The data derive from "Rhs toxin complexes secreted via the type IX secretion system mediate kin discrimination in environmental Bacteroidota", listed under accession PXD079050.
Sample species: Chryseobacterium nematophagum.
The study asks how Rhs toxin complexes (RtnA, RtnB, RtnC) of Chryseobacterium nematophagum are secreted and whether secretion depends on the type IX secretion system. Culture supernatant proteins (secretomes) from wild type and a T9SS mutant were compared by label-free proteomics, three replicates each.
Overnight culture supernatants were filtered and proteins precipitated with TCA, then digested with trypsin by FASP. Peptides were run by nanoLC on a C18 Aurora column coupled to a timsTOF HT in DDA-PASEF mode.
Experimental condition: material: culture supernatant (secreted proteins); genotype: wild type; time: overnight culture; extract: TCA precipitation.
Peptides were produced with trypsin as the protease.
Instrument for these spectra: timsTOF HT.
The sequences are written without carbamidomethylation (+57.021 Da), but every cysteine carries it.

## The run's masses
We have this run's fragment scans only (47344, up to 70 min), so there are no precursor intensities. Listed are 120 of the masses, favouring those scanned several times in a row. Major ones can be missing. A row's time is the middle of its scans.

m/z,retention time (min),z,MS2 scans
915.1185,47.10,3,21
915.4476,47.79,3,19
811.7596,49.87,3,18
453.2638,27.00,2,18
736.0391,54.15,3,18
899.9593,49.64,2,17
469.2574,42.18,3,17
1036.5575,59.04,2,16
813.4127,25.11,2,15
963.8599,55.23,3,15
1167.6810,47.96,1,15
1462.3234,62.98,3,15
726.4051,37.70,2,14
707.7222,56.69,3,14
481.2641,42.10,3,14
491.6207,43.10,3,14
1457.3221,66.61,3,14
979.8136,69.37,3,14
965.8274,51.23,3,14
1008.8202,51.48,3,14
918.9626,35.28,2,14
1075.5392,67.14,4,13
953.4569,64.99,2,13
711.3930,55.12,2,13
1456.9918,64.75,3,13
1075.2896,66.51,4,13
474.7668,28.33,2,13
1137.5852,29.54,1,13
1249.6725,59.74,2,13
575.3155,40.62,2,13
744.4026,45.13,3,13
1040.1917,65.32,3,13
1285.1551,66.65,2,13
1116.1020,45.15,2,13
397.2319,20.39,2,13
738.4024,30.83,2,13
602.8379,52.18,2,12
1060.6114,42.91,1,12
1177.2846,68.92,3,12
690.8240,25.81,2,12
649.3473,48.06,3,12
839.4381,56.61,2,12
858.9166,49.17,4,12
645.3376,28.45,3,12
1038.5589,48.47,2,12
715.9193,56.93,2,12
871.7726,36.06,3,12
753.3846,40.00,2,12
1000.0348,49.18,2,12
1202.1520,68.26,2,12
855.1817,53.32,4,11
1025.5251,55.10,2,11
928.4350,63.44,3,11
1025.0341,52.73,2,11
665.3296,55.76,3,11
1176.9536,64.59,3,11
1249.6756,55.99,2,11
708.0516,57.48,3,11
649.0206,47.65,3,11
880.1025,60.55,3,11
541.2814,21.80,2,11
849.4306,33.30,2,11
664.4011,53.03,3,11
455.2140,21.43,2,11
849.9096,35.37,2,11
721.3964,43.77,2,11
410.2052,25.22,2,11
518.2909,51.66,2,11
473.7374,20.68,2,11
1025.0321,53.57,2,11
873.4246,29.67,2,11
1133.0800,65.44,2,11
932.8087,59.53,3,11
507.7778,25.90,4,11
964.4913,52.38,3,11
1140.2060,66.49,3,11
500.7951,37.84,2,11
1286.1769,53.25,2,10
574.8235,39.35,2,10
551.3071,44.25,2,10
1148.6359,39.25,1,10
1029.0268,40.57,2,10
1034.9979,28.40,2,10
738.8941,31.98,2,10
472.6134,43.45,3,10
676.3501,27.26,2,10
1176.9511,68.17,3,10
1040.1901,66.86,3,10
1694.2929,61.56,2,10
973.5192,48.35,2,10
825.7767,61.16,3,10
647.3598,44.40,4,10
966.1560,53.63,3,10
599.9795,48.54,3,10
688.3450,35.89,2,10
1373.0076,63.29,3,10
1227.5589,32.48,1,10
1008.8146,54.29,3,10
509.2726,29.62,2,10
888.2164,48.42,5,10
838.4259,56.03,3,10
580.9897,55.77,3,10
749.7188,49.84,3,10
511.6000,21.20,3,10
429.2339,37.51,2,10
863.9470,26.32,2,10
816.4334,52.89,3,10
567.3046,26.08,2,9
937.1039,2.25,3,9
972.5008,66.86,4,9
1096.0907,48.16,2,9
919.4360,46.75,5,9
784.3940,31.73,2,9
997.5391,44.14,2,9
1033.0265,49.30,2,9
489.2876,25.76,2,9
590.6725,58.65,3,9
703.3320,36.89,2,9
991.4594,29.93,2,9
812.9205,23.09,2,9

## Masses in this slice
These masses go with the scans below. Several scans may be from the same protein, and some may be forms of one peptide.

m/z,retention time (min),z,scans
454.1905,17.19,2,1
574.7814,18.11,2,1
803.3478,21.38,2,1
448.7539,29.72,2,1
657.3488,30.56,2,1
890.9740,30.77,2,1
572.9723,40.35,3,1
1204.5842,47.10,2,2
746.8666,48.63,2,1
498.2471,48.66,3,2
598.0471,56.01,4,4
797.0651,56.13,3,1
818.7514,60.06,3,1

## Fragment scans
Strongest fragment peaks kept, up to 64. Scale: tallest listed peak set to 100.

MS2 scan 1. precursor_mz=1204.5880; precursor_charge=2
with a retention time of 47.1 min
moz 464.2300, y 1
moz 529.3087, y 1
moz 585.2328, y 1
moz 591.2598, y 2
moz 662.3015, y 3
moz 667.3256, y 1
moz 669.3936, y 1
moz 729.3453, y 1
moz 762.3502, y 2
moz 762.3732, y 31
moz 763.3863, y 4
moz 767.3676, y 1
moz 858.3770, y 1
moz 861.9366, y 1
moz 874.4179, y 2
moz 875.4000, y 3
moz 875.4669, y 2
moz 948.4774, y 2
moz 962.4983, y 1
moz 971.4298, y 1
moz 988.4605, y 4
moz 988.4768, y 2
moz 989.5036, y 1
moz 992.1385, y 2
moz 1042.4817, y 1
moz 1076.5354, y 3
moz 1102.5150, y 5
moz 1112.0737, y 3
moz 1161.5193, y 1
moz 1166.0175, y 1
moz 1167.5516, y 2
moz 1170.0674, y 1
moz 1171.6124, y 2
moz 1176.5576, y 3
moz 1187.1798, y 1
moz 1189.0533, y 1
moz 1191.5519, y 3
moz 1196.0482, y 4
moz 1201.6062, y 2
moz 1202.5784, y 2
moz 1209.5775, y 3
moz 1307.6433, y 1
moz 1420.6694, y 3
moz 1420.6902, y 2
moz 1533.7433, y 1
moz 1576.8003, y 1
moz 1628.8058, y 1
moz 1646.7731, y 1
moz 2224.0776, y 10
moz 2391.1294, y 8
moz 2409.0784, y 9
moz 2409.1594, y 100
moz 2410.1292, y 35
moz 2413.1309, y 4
Rank 1: ANPTNYDVINVMNSIPNSTSTR
Assignment confidence: 90%
Not ruled out: nothing close
Fragment ions:
| m/z | ion |
|---|---|
| 762.3732 | y(7) |
| 858.3770 | b(8)-NH3 |
| 875.4000 | b(8) |
| 875.4669 | y(8) |
| 962.4983 | y(9) |
| 971.4298 | b(9)-NH3 |
| 988.4768 | b(9) |
| 1076.5354 | y(10) |
| 1102.5150 | b(10) |
| 1196.0482 | prec-NH3++ |
| 1201.6062 | b(11) |
| 1420.6902 | y(13) |
| 1533.7433 | y(14) |
| 1628.8058 | b(15)-H2O |
| 1646.7731 | b(15) |

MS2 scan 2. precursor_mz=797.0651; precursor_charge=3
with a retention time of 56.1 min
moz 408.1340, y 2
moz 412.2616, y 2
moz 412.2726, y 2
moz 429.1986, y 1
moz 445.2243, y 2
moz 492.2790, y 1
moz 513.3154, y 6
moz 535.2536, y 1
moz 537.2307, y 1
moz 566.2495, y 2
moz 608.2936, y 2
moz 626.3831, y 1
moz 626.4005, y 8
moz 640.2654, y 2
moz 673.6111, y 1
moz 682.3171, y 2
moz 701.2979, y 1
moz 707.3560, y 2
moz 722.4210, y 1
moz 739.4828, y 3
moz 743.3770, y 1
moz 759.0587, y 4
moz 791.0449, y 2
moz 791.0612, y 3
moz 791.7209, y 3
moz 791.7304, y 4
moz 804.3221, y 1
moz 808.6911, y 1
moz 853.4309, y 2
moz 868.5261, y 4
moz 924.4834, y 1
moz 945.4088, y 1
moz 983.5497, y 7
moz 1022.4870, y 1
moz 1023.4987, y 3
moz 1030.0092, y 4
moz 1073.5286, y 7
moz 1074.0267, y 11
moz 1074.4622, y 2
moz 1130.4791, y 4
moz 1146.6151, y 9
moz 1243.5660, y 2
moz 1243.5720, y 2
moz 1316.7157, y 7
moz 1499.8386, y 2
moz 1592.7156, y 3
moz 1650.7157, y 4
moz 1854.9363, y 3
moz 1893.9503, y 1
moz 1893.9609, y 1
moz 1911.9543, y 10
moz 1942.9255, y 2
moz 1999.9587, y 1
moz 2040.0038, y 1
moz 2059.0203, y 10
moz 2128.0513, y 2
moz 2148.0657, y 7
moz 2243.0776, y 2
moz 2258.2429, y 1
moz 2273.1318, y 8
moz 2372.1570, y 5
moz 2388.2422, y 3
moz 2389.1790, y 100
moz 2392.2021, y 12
Rank 1: DKSFGFDFEGIYDEIITHKK
Assignment confidence: 99%
Not ruled out: nothing close
Fragment ions:
| m/z | ion |
|---|---|
| 412.2616 | y(3) |
| 492.2790 | y(8)++ |
| 513.3154 | y(4) |
| 535.2536 | b(5) |
| 537.2307 | b(9)++ |
| 626.4005 | y(5) |
| 682.3171 | b(6) |
| 739.4828 | y(6) |
| 791.0612 | prec-H2O+++ |
| 868.5261 | y(7) |
| 983.5497 | y(8) |
| 1030.0092 | y(17)++ |
| 1073.5286 | y(18)++ |
| 1074.0267 | y(18)++ isotope |
| 1130.4791 | b(10) |
| 1146.6151 | y(9) |
| 1243.5660 | b(11) |
| 1316.7157 | y(11) |
| 1650.7157 | b(14) |
| 1854.9363 | y(15) |
| 1893.9503 | y(16)-H2O |
| 1911.9543 | y(16) |
| 2059.0203 | y(17) |
| 2128.0513 | y(18)-H2O |
| 2243.0776 | b(19) |
| 2389.1790 | prec |

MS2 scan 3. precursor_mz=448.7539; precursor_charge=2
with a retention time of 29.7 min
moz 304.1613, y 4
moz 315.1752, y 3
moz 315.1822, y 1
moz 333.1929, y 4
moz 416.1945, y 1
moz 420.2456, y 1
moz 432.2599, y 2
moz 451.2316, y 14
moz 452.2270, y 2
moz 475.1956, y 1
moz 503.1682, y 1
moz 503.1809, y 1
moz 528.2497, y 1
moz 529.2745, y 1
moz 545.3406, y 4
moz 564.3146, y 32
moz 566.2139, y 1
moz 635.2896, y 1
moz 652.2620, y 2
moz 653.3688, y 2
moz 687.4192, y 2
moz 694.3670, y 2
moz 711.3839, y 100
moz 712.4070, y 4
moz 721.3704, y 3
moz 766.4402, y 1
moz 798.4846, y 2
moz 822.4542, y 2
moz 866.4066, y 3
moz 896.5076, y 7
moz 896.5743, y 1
Rank 1: GKFLFER
Assignment confidence: 99%
Not ruled out: nothing close
Fragment ions:
| m/z | ion |
|---|---|
| 304.1613 | y(2) |
| 315.1822 | b(3)-H2O |
| 333.1929 | b(3) |
| 420.2456 | y(6)++ |
| 451.2316 | y(3) |
| 564.3146 | y(4) |
| 711.3839 | y(5) |
| 822.4542 | y(6)-NH3 |

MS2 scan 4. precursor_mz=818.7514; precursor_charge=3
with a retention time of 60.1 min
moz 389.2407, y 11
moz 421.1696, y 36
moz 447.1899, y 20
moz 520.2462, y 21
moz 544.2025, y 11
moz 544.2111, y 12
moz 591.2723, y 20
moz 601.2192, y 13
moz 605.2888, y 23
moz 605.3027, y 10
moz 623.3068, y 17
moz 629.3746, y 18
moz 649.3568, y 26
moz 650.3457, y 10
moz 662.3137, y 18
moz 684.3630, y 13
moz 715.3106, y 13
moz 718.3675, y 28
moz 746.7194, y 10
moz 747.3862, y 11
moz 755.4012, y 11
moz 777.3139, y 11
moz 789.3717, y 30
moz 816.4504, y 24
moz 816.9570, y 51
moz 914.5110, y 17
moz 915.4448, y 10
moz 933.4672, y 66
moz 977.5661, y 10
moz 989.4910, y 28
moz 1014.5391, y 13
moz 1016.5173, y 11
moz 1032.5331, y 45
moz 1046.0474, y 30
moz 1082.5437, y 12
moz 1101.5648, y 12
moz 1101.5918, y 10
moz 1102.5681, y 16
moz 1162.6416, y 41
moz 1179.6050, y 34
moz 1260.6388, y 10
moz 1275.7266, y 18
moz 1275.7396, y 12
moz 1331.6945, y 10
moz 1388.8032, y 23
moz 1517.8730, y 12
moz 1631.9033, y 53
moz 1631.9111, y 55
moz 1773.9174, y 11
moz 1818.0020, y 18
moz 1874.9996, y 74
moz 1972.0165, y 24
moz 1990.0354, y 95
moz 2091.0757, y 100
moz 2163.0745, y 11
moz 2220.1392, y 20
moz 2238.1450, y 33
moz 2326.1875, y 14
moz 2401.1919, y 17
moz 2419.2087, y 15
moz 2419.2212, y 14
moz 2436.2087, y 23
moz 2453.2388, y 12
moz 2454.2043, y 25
Rank 1: ESFTDGWNEILGQSLKPYLEK
Assignment confidence: 99%
Not ruled out: nothing close
Fragment ions:
| m/z | ion |
|---|---|
| 389.2407 | y(3) |
| 447.1899 | b(4)-H2O |
| 629.3746 | y(11)-H2O++ |
| 649.3568 | y(5) |
| 746.7194 | y(19)+++ |
| 816.4504 | y(14)++ |
| 977.5661 | y(8) |
| 1046.0474 | y(18)++ |
| 1162.6416 | y(10) |
| 1275.7266 | y(11) |
| 1388.8032 | y(12) |
| 1517.8730 | y(13) |
| 1631.9033 | y(14) |
| 1818.0020 | y(15) |
| 1874.9996 | y(16) |
| 1972.0165 | y(17)-H2O |
| 1990.0354 | y(17) |
| 2091.0757 | y(18) |
| 2220.1392 | y(19)-H2O |
| 2238.1450 | y(19) |
| 2454.2043 | prec |
Apparently also in the isolation window: DAAYVAAQNGTIVFVNTLDGSAAGK [z=3] - b(4) 421.1696, y(7) 605.2888, b(7) 662.3137, y(10) 933.4672, y(11) 1032.5331, y(12) 1179.6050

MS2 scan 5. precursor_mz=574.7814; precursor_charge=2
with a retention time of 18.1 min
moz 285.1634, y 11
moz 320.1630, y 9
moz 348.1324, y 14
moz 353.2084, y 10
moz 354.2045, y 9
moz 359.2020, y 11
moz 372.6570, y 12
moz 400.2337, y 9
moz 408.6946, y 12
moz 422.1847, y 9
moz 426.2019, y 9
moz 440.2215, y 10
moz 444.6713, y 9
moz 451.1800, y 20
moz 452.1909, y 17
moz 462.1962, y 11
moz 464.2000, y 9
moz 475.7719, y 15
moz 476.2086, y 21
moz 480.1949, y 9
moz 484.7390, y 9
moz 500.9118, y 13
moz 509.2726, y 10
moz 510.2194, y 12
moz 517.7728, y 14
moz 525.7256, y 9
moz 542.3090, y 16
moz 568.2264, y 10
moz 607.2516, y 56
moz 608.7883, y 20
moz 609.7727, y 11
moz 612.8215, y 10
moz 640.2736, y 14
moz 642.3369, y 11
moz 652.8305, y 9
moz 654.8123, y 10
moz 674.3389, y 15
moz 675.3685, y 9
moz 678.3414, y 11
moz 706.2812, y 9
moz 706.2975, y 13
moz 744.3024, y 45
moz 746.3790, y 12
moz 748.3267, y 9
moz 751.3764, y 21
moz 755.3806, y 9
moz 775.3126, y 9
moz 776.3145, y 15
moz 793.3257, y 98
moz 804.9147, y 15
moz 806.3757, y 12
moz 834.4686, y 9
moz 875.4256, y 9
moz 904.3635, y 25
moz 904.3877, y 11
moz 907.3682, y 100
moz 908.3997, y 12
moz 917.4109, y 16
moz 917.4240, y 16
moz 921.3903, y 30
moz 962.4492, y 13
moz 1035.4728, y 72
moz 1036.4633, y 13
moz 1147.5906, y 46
Rank 1: IKYHMEDGR
Assignment confidence: 99%
Not ruled out: nothing close
Fragment ions:
| m/z | ion |
|---|---|
| 372.6570 | y(6)++ |
| 476.2086 | y(4) |
| 542.3090 | b(4) |
| 607.2516 | y(5) |
| 744.3024 | y(6) |
| 907.3682 | y(7) |
| 917.4240 | b(7) |
| 1035.4728 | y(8) |

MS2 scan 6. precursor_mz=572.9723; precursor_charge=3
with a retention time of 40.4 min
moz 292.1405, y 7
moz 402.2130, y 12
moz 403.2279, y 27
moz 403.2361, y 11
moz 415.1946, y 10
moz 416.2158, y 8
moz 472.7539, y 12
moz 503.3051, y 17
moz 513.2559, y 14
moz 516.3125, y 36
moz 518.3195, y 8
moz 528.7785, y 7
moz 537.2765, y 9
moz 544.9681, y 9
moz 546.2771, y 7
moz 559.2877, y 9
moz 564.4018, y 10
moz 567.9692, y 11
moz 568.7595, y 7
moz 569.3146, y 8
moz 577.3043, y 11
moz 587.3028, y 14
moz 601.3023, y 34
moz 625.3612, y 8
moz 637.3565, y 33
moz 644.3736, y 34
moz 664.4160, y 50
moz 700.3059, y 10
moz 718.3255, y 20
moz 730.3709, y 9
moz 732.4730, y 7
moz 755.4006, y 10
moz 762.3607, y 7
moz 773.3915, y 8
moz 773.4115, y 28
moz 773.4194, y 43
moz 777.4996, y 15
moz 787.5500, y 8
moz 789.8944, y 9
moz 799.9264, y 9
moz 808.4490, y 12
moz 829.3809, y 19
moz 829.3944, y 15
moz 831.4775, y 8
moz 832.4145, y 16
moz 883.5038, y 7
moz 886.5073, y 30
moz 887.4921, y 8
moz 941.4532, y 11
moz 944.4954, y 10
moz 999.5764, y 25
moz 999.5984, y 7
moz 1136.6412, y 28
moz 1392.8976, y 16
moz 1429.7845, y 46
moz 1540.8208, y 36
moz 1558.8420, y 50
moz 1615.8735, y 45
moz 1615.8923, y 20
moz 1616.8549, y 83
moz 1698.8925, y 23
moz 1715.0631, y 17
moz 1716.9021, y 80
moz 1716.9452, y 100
Rank 1: TGEGVHHLLEQIVER
Assignment confidence: 99%
Not ruled out: nothing close
Fragment ions:
| m/z | ion |
|---|---|
| 403.2279 | y(3) |
| 416.2158 | b(8)++ |
| 472.7539 | b(9)++ |
| 516.3125 | y(4) |
| 537.2765 | b(10)++ |
| 601.3023 | b(11)++ |
| 637.3565 | y(10)++ |
| 644.3736 | y(5) |
| 700.3059 | b(7)-H2O |
| 718.3255 | b(7) |
| 755.4006 | y(6)-H2O |
| 773.4115 | y(6) |
| 799.9264 | y(14)-NH3++ |
| 886.5073 | y(7) |
| 944.4954 | b(9) |
| 999.5764 | y(8) |
| 1136.6412 | y(9) |
| 1429.7845 | y(12) |
| 1540.8208 | y(13)-H2O |
| 1558.8420 | y(13) |
| 1615.8735 | y(14) |
| 1716.9021 | prec |

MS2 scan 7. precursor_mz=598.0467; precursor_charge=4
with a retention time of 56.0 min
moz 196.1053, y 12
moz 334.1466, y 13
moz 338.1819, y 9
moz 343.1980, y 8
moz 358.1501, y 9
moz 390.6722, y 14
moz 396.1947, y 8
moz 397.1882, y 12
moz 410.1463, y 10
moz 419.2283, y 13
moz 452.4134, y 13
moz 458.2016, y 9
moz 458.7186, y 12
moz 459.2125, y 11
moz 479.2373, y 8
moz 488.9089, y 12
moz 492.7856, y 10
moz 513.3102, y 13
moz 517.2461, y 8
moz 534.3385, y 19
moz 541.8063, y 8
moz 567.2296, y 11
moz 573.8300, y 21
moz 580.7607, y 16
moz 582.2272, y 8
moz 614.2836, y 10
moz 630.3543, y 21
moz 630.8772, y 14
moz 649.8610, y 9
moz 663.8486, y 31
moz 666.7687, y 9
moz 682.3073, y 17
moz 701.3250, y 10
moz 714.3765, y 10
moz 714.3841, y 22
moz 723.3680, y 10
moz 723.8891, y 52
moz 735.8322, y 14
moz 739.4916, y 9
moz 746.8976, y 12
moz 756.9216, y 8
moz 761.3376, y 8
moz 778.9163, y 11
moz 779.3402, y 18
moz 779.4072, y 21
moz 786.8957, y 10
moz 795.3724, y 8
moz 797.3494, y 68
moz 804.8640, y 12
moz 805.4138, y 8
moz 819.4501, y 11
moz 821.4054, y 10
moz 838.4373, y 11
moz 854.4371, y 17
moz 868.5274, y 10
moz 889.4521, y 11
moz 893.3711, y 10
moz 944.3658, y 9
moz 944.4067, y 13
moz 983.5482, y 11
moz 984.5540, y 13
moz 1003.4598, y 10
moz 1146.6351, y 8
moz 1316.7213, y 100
The same neutral mass as scan 2, at another charge and at about the same time. Shared peaks include that scan's b(6), y(4), y(6), y(7), y(8), y(9) and y(11).
Rank 1: DKSFGFDFEGIYDEIITHKK
Assignment confidence: 99%
Not ruled out: nothing close
Fragment ions:
| m/z | ion |
|---|---|
| 513.3102 | y(4) |
| 517.2461 | b(5)-H2O |
| 630.3543 | y(10)++ |
| 649.8610 | y(11)-H2O++ |
| 682.3073 | b(6) |
| 714.3765 | y(12)-H2O++ |
| 739.4916 | y(6) |
| 761.3376 | b(13)++ |
| 779.3402 | b(7)-H2O |
| 797.3494 | b(7) |
| 854.4371 | y(14)++ |
| 868.5274 | y(7) |
| 944.4067 | b(8) |
| 983.5482 | y(8) |
| 984.5540 | y(8) isotope |
| 1146.6351 | y(9) |
| 1316.7213 | y(11) |

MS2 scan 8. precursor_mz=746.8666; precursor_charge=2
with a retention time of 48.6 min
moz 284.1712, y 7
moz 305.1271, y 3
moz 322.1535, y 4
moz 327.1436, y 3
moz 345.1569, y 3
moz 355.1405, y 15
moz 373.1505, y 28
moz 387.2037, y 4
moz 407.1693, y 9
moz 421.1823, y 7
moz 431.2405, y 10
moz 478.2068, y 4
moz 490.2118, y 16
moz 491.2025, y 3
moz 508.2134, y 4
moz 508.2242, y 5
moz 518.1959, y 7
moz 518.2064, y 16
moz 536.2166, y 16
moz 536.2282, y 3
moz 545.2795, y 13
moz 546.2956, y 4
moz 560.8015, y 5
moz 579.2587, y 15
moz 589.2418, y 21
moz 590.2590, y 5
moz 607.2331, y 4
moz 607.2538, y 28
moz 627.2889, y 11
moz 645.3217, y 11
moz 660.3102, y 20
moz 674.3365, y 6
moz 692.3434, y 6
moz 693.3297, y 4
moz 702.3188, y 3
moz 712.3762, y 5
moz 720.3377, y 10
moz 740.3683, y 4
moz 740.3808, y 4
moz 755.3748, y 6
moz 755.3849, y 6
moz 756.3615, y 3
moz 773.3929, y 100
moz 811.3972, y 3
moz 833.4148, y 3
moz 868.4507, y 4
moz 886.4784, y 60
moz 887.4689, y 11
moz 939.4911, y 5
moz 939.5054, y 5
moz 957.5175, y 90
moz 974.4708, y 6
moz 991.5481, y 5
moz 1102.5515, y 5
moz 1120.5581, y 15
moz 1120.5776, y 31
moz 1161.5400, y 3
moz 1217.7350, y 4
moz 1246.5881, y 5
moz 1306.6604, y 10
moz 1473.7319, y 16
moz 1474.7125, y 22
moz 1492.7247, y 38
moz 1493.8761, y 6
Rank 1: EGWYAILDNFHK
Assignment confidence: 99%
Not ruled out: nothing close
Fragment ions:
| m/z | ion |
|---|---|
| 284.1712 | y(2) |
| 345.1569 | a(3) |
| 355.1405 | b(3)-H2O |
| 373.1505 | b(3) |
| 387.2037 | y(6)++ |
| 407.1693 | int(GWY) |
| 431.2405 | y(3) |
| 478.2068 | int(GWYA) |
| 518.2064 | b(4)-H2O |
| 536.2166 | b(4) |
| 545.2795 | y(4) |
| 560.8015 | y(9)++ |
| 579.2587 | a(5) |
| 589.2418 | b(5)-H2O |
| 607.2538 | b(5) |
| 645.3217 | y(10)-NH3++ |
| 660.3102 | y(5) |
| 692.3434 | a(6) |
| 702.3188 | b(6)-H2O |
| 720.3377 | b(6) |
| 755.3849 | y(6)-H2O |
| 756.3615 | y(6)-NH3 |
| 773.3929 | y(6) |
| 833.4148 | b(7) |
| 886.4784 | y(7) |
| 939.5054 | y(8)-H2O |
| 957.5175 | y(8) |
| 1120.5776 | y(9) |
| 1306.6604 | y(10) |
| 1492.7247 | prec |

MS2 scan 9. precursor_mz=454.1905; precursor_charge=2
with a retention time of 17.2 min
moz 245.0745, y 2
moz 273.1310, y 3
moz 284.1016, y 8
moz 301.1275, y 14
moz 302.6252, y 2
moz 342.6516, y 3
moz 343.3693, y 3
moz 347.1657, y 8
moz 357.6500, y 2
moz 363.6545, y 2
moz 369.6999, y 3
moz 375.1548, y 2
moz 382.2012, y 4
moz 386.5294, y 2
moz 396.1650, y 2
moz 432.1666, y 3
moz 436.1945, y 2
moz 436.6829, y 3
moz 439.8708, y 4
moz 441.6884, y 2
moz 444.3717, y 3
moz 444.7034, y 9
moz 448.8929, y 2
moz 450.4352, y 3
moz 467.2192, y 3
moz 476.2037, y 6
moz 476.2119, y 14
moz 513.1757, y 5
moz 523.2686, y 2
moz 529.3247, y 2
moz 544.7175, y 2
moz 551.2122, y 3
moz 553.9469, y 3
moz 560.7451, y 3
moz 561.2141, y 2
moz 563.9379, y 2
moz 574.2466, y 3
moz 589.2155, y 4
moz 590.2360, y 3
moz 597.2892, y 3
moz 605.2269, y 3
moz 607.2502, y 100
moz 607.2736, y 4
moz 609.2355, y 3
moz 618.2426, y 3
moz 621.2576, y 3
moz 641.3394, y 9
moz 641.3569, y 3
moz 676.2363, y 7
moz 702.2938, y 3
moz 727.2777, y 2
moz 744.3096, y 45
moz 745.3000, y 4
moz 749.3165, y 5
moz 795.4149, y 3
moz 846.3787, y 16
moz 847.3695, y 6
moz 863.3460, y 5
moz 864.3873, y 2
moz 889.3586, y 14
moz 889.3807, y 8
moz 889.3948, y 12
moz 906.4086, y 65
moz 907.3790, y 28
Against scan 5, the neutral mass is about 241.18 Da lighter. The peaks in common include scan 5's y(4), y(5) and y(6). Moved by the same mass: that scan's b(4) to 301.1275 (b(2) here), b(7) to 676.2363 (b(5) here).
Rank 1: YHMEDGR
Assignment confidence: 99%
Not ruled out: nothing close
Fragment ions:
| m/z | ion |
|---|---|
| 273.1310 | a(2) |
| 301.1275 | b(2) |
| 347.1657 | y(3) |
| 363.6545 | y(6)-H2O++ |
| 432.1666 | b(3) |
| 476.2119 | y(4) |
| 513.1757 | int(HMED) |
| 561.2141 | b(4) |
| 607.2502 | y(5) |
| 676.2363 | b(5) |
| 727.2777 | y(6)-NH3 |
| 744.3096 | y(6) |

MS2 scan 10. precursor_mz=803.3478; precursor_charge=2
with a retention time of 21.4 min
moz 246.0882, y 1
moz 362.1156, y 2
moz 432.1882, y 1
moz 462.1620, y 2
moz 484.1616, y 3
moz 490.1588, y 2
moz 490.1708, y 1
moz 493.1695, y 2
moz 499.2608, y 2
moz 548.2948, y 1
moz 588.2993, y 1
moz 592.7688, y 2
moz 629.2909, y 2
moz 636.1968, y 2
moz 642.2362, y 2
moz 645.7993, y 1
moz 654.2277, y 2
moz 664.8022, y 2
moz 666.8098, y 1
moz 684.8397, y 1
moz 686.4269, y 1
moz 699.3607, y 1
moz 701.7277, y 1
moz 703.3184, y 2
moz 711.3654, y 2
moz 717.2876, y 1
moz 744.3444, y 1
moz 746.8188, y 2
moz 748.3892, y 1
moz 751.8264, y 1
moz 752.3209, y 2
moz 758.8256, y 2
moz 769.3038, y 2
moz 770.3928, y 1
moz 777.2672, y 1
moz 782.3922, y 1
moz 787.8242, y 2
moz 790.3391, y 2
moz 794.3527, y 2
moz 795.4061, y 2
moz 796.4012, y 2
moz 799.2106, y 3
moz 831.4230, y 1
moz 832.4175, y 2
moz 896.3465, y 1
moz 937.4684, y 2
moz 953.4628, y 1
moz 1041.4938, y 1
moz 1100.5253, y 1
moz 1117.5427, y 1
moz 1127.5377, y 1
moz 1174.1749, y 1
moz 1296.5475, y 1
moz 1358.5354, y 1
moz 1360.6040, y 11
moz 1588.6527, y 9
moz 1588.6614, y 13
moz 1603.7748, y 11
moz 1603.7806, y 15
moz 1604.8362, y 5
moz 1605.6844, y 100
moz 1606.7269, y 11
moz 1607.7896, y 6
Rank 1: NMDEYNAGYDASKK
Assignment confidence: 90%
Not ruled out: nothing close
Fragment ions:
| m/z | ion |
|---|---|
| 246.0882 | b(2) |
| 462.1620 | a(4) |
| 490.1588 | b(4) |
| 548.2948 | y(5) |
| 636.1968 | b(5)-NH3 |
| 711.3654 | y(6) |
| 794.3527 | prec-H2O++ |
| 953.4628 | y(9) |
| 1360.6040 | y(12) |
| 1605.6844 | prec |

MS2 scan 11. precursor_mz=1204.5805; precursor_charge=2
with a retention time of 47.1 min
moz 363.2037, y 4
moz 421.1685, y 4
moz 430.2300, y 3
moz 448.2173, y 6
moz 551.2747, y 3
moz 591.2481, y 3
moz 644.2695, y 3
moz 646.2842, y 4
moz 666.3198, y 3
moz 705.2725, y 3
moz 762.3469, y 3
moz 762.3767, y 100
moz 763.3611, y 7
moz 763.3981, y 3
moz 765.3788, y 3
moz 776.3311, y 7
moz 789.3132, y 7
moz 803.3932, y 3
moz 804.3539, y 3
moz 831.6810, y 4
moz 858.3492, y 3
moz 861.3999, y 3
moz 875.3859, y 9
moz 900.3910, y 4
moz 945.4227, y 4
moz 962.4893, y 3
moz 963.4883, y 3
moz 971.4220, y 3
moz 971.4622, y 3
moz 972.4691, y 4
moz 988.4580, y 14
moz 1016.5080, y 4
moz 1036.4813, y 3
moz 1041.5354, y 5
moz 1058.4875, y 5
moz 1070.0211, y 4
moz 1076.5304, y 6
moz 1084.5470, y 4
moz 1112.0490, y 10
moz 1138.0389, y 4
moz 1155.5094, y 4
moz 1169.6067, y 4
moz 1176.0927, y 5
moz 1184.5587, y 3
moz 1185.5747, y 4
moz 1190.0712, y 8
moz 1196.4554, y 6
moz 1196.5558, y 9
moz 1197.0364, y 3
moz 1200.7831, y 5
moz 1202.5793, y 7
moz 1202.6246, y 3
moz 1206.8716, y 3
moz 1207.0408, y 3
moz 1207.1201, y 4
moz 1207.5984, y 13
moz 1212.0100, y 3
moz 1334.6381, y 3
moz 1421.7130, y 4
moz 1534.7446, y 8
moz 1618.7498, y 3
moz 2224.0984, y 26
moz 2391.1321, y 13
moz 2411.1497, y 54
Same precursor as scan 1 and at about the same time. Recurring here: that scan's b(8), b(9), y(7), y(9) and y(10).
Rank 1: ANPTNYDVINVMNSIPNSTSTR
Assignment confidence: 90%
Not ruled out: nothing close
Fragment ions:
| m/z | ion |
|---|---|
| 363.2037 | y(3) |
| 551.2747 | y(5) |
| 644.2695 | b(6)-NH3 |
| 762.3767 | y(7) |
| 776.3311 | b(7) |
| 858.3492 | b(8)-NH3 |
| 875.3859 | b(8) |
| 962.4893 | y(9) |
| 963.4883 | y(9) isotope |
| 971.4622 | b(9)-NH3 |
| 988.4580 | b(9) |
| 1076.5304 | y(10) |
| 1112.0490 | y(20)++ |
| 1184.5587 | b(11)-NH3 |

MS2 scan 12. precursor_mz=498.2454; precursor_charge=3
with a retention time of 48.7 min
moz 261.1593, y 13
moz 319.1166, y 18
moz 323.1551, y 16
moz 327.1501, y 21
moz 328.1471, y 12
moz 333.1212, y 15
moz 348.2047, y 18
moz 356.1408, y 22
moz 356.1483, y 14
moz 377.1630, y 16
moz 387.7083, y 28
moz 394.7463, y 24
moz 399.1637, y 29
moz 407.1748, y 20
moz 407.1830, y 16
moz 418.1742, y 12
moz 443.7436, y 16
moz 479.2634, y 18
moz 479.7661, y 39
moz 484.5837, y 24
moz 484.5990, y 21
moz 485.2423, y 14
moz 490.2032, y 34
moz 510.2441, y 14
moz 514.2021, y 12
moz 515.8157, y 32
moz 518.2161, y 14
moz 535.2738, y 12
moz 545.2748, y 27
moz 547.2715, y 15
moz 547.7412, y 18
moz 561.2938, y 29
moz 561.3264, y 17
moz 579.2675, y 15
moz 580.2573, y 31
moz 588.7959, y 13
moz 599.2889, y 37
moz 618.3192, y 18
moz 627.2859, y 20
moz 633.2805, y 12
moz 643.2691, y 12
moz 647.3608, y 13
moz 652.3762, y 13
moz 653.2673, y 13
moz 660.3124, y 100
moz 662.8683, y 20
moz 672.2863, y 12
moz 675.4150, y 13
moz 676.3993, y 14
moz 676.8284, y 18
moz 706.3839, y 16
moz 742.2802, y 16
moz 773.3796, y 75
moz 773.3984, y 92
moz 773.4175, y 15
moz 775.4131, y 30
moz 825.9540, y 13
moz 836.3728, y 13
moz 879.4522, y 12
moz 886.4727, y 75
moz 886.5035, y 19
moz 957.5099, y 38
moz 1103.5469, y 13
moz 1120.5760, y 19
Same neutral mass as scan 8, at another charge and at about the same time. Recurring here: that scan's y(4), y(5), y(6), y(7), y(8) and y(9).
Rank 1: EGWYAILDNFHK
Assignment confidence: 99%
Not ruled out: nothing close
Fragment ions:
| m/z | ion |
|---|---|
| 443.7436 | y(7)++ |
| 479.2634 | y(8)++ |
| 514.2021 | int(DNFH) |
| 545.2748 | y(4) |
| 660.3124 | y(5) |
| 773.3984 | y(6) |
| 886.4727 | y(7) |
| 957.5099 | y(8) |
| 1103.5469 | y(9)-NH3 |
| 1120.5760 | y(9) |

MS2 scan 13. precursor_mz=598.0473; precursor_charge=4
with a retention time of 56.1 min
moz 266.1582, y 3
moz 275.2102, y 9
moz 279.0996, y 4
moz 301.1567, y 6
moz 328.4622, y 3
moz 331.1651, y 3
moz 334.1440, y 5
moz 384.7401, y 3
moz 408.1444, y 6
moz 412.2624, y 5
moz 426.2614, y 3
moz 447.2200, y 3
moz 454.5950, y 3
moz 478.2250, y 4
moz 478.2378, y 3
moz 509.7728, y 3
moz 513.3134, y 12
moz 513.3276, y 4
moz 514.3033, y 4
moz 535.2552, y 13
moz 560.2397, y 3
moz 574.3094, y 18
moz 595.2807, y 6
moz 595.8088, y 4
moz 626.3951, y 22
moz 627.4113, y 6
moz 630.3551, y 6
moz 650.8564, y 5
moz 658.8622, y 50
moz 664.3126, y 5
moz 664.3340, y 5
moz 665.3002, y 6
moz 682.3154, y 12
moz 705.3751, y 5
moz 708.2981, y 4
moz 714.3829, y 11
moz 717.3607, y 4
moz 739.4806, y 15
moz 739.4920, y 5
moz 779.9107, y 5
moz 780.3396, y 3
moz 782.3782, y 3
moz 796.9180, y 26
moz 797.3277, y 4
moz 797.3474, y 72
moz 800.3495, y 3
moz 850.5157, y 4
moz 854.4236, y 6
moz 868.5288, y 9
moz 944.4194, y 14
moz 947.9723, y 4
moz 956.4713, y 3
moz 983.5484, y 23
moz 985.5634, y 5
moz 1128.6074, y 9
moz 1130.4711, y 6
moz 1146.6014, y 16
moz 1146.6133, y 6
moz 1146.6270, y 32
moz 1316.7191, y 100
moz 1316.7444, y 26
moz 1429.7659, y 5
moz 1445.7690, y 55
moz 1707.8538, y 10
Same precursor as scan 7 and at about the same time. Shared peaks include scan 7's y(4), y(6), y(7), y(8), y(9), y(10)++, y(11) and y(14)++.
Rank 1: DKSFGFDFEGIYDEIITHKK
Assignment confidence: 99%
Not ruled out: nothing close
Fragment ions:
| m/z | ion |
|---|---|
| 266.1582 | int(HK) |
| 275.2102 | y(2) |
| 279.0996 | int(YD) |
| 331.1651 | b(3) |
| 412.2624 | y(3) |
| 447.2200 | int(FEGI) |
| 478.2250 | b(4) |
| 513.3134 | y(4) |
| 535.2552 | b(5) |
| 626.3951 | y(5) |
| 630.3551 | y(10)++ |
| 658.8622 | y(11)++ |
| 664.3126 | b(6)-H2O |
| 665.3002 | b(6)-NH3 |
| 682.3154 | b(6) |
| 714.3829 | y(12)-H2O++ |
| 739.4806 | y(6) |
| 796.9180 | y(13)++ |
| 797.3474 | b(7) |
| 850.5157 | y(7)-H2O |
| 854.4236 | y(14)++ |
| 868.5288 | y(7) |
| 944.4194 | b(8) |
| 947.9723 | y(16)-NH3++ |
| 956.4713 | y(16)++ |
| 983.5484 | y(8) |
| 1128.6074 | y(9)-H2O |
| 1130.4711 | b(10) |
| 1146.6133 | y(9) |
| 1316.7191 | y(11) |
| 1445.7690 | y(12) |
| 1707.8538 | y(14) |

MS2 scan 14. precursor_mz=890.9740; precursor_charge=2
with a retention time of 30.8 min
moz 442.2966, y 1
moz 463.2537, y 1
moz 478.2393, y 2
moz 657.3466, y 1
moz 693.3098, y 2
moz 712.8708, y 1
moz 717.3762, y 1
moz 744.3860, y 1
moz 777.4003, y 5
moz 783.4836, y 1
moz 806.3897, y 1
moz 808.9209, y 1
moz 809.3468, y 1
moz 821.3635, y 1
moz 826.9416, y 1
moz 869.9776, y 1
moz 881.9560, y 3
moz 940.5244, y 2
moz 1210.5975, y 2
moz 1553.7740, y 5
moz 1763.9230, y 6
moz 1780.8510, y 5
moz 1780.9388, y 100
Rank 1: KVEITFEKLDDNTTK
Assignment confidence: 90%
Not ruled out: nothing close
Fragment ions:
| m/z | ion |
|---|---|
| 463.2537 | y(4) |
| 693.3098 | y(6) |
| 712.8708 | y(12)++ |
| 777.4003 | y(13)++ |
| 806.3897 | y(7) |
| 808.9209 | b(14)-H2O++ |
| 881.9560 | prec-H2O++ |
| 1210.5975 | y(10) |
| 1553.7740 | y(13) |
| 1780.9388 | prec |

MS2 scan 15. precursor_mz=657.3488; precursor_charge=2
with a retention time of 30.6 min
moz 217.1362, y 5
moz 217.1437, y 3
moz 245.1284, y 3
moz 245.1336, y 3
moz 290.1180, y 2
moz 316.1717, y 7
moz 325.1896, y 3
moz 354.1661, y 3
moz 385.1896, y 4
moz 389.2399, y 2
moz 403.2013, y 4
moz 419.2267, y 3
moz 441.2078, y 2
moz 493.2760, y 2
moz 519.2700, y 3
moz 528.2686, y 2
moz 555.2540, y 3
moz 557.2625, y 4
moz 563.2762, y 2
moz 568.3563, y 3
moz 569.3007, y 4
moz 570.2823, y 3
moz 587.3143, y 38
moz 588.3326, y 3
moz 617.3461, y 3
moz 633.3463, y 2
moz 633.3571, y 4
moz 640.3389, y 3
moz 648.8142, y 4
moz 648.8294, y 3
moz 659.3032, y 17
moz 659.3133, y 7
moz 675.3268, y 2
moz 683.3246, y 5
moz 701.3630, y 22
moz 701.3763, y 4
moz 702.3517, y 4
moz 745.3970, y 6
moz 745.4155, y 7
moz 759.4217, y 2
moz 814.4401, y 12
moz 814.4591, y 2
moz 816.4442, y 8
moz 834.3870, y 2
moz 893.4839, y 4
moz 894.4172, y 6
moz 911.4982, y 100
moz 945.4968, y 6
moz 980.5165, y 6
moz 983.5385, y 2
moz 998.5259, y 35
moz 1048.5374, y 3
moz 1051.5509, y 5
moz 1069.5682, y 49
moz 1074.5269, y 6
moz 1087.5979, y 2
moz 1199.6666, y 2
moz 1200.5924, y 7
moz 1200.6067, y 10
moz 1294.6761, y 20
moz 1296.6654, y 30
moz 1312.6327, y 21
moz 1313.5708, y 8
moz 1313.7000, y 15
Rank 1: IMASPLNPANSAK
Assignment confidence: 99%
Not ruled out: nothing close
Fragment ions:
| m/z | ion |
|---|---|
| 217.1362 | a(2) |
| 245.1336 | b(2) |
| 290.1180 | int(MAS) |
| 316.1717 | b(3) |
| 325.1896 | int(PLN) |
| 385.1896 | b(4)-H2O |
| 403.2013 | b(4) |
| 419.2267 | y(4) |
| 441.2078 | int(PANSA) |
| 493.2760 | int(PLNPA) |
| 569.3007 | y(6)-H2O |
| 570.2823 | y(6)-NH3 |
| 587.3143 | y(6) |
| 648.8294 | prec-NH3++ |
| 701.3630 | y(7) |
| 814.4401 | y(8) |
| 893.4839 | y(9)-H2O |
| 911.4982 | y(9) |
| 980.5165 | y(10)-H2O |
| 998.5259 | y(10) |
| 1051.5509 | y(11)-H2O |
| 1069.5682 | y(11) |
| 1200.6067 | y(12) |
| 1313.7000 | prec |

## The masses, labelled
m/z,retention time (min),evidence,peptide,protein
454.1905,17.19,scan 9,YHMEDGR,Activator of HSP90 ATPase (A0A3M7LAP4)
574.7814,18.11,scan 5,IKYHMEDGR,Activator of HSP90 ATPase (A0A3M7LAP4)
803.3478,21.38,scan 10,NMDEYNAGYDASKK,Cytochrome c (A0A3M7LDV7)
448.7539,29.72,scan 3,GKFLFER,Cytochrome c (A0A3M7LDV7)
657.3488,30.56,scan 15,IMASPLNPANSAK,Cytochrome c (A0A3M7LDV7)
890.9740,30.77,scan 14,KVEITFEKLDDNTTK,Activator of HSP90 ATPase (A0A3M7LAP4)
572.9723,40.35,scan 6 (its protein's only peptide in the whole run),TGEGVHHLLEQIVER,lepA (rests on one peptide)
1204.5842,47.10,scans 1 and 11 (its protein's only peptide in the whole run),ANPTNYDVINVMNSIPNSTSTR,DUF4251 domain-containing protein (A0A3M7LGF9) (rests on one peptide)
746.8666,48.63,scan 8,EGWYAILDNFHK,Activator of HSP90 ATPase (A0A3M7LAP4)
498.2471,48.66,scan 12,EGWYAILDNFHK,Activator of HSP90 ATPase (A0A3M7LAP4)
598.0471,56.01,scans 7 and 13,DKSFGFDFEGIYDEIITHKK,Activator of HSP90 ATPase (A0A3M7LAP4)
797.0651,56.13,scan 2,DKSFGFDFEGIYDEIITHKK,Activator of HSP90 ATPase (A0A3M7LAP4)
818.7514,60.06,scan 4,ESFTDGWNEILGQSLKPYLEK,SRPBCC domain-containing protein (A0A3M7LAE9)

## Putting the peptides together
- Scans 2, 5, 7, 8, 9, 12, 13 and 14: 5 peptides of Activator of HSP90 ATPase (D1632_12810, A0A3M7LAP4). These scans cover residues 60-103 and 121-132 of its 137 residues.
- Scans 3, 10 and 15: 3 peptides of Cytochrome c (D1632_02755, A0A3M7LDV7). These scans cover residues 97-123 and 128-134 of its 228 residues.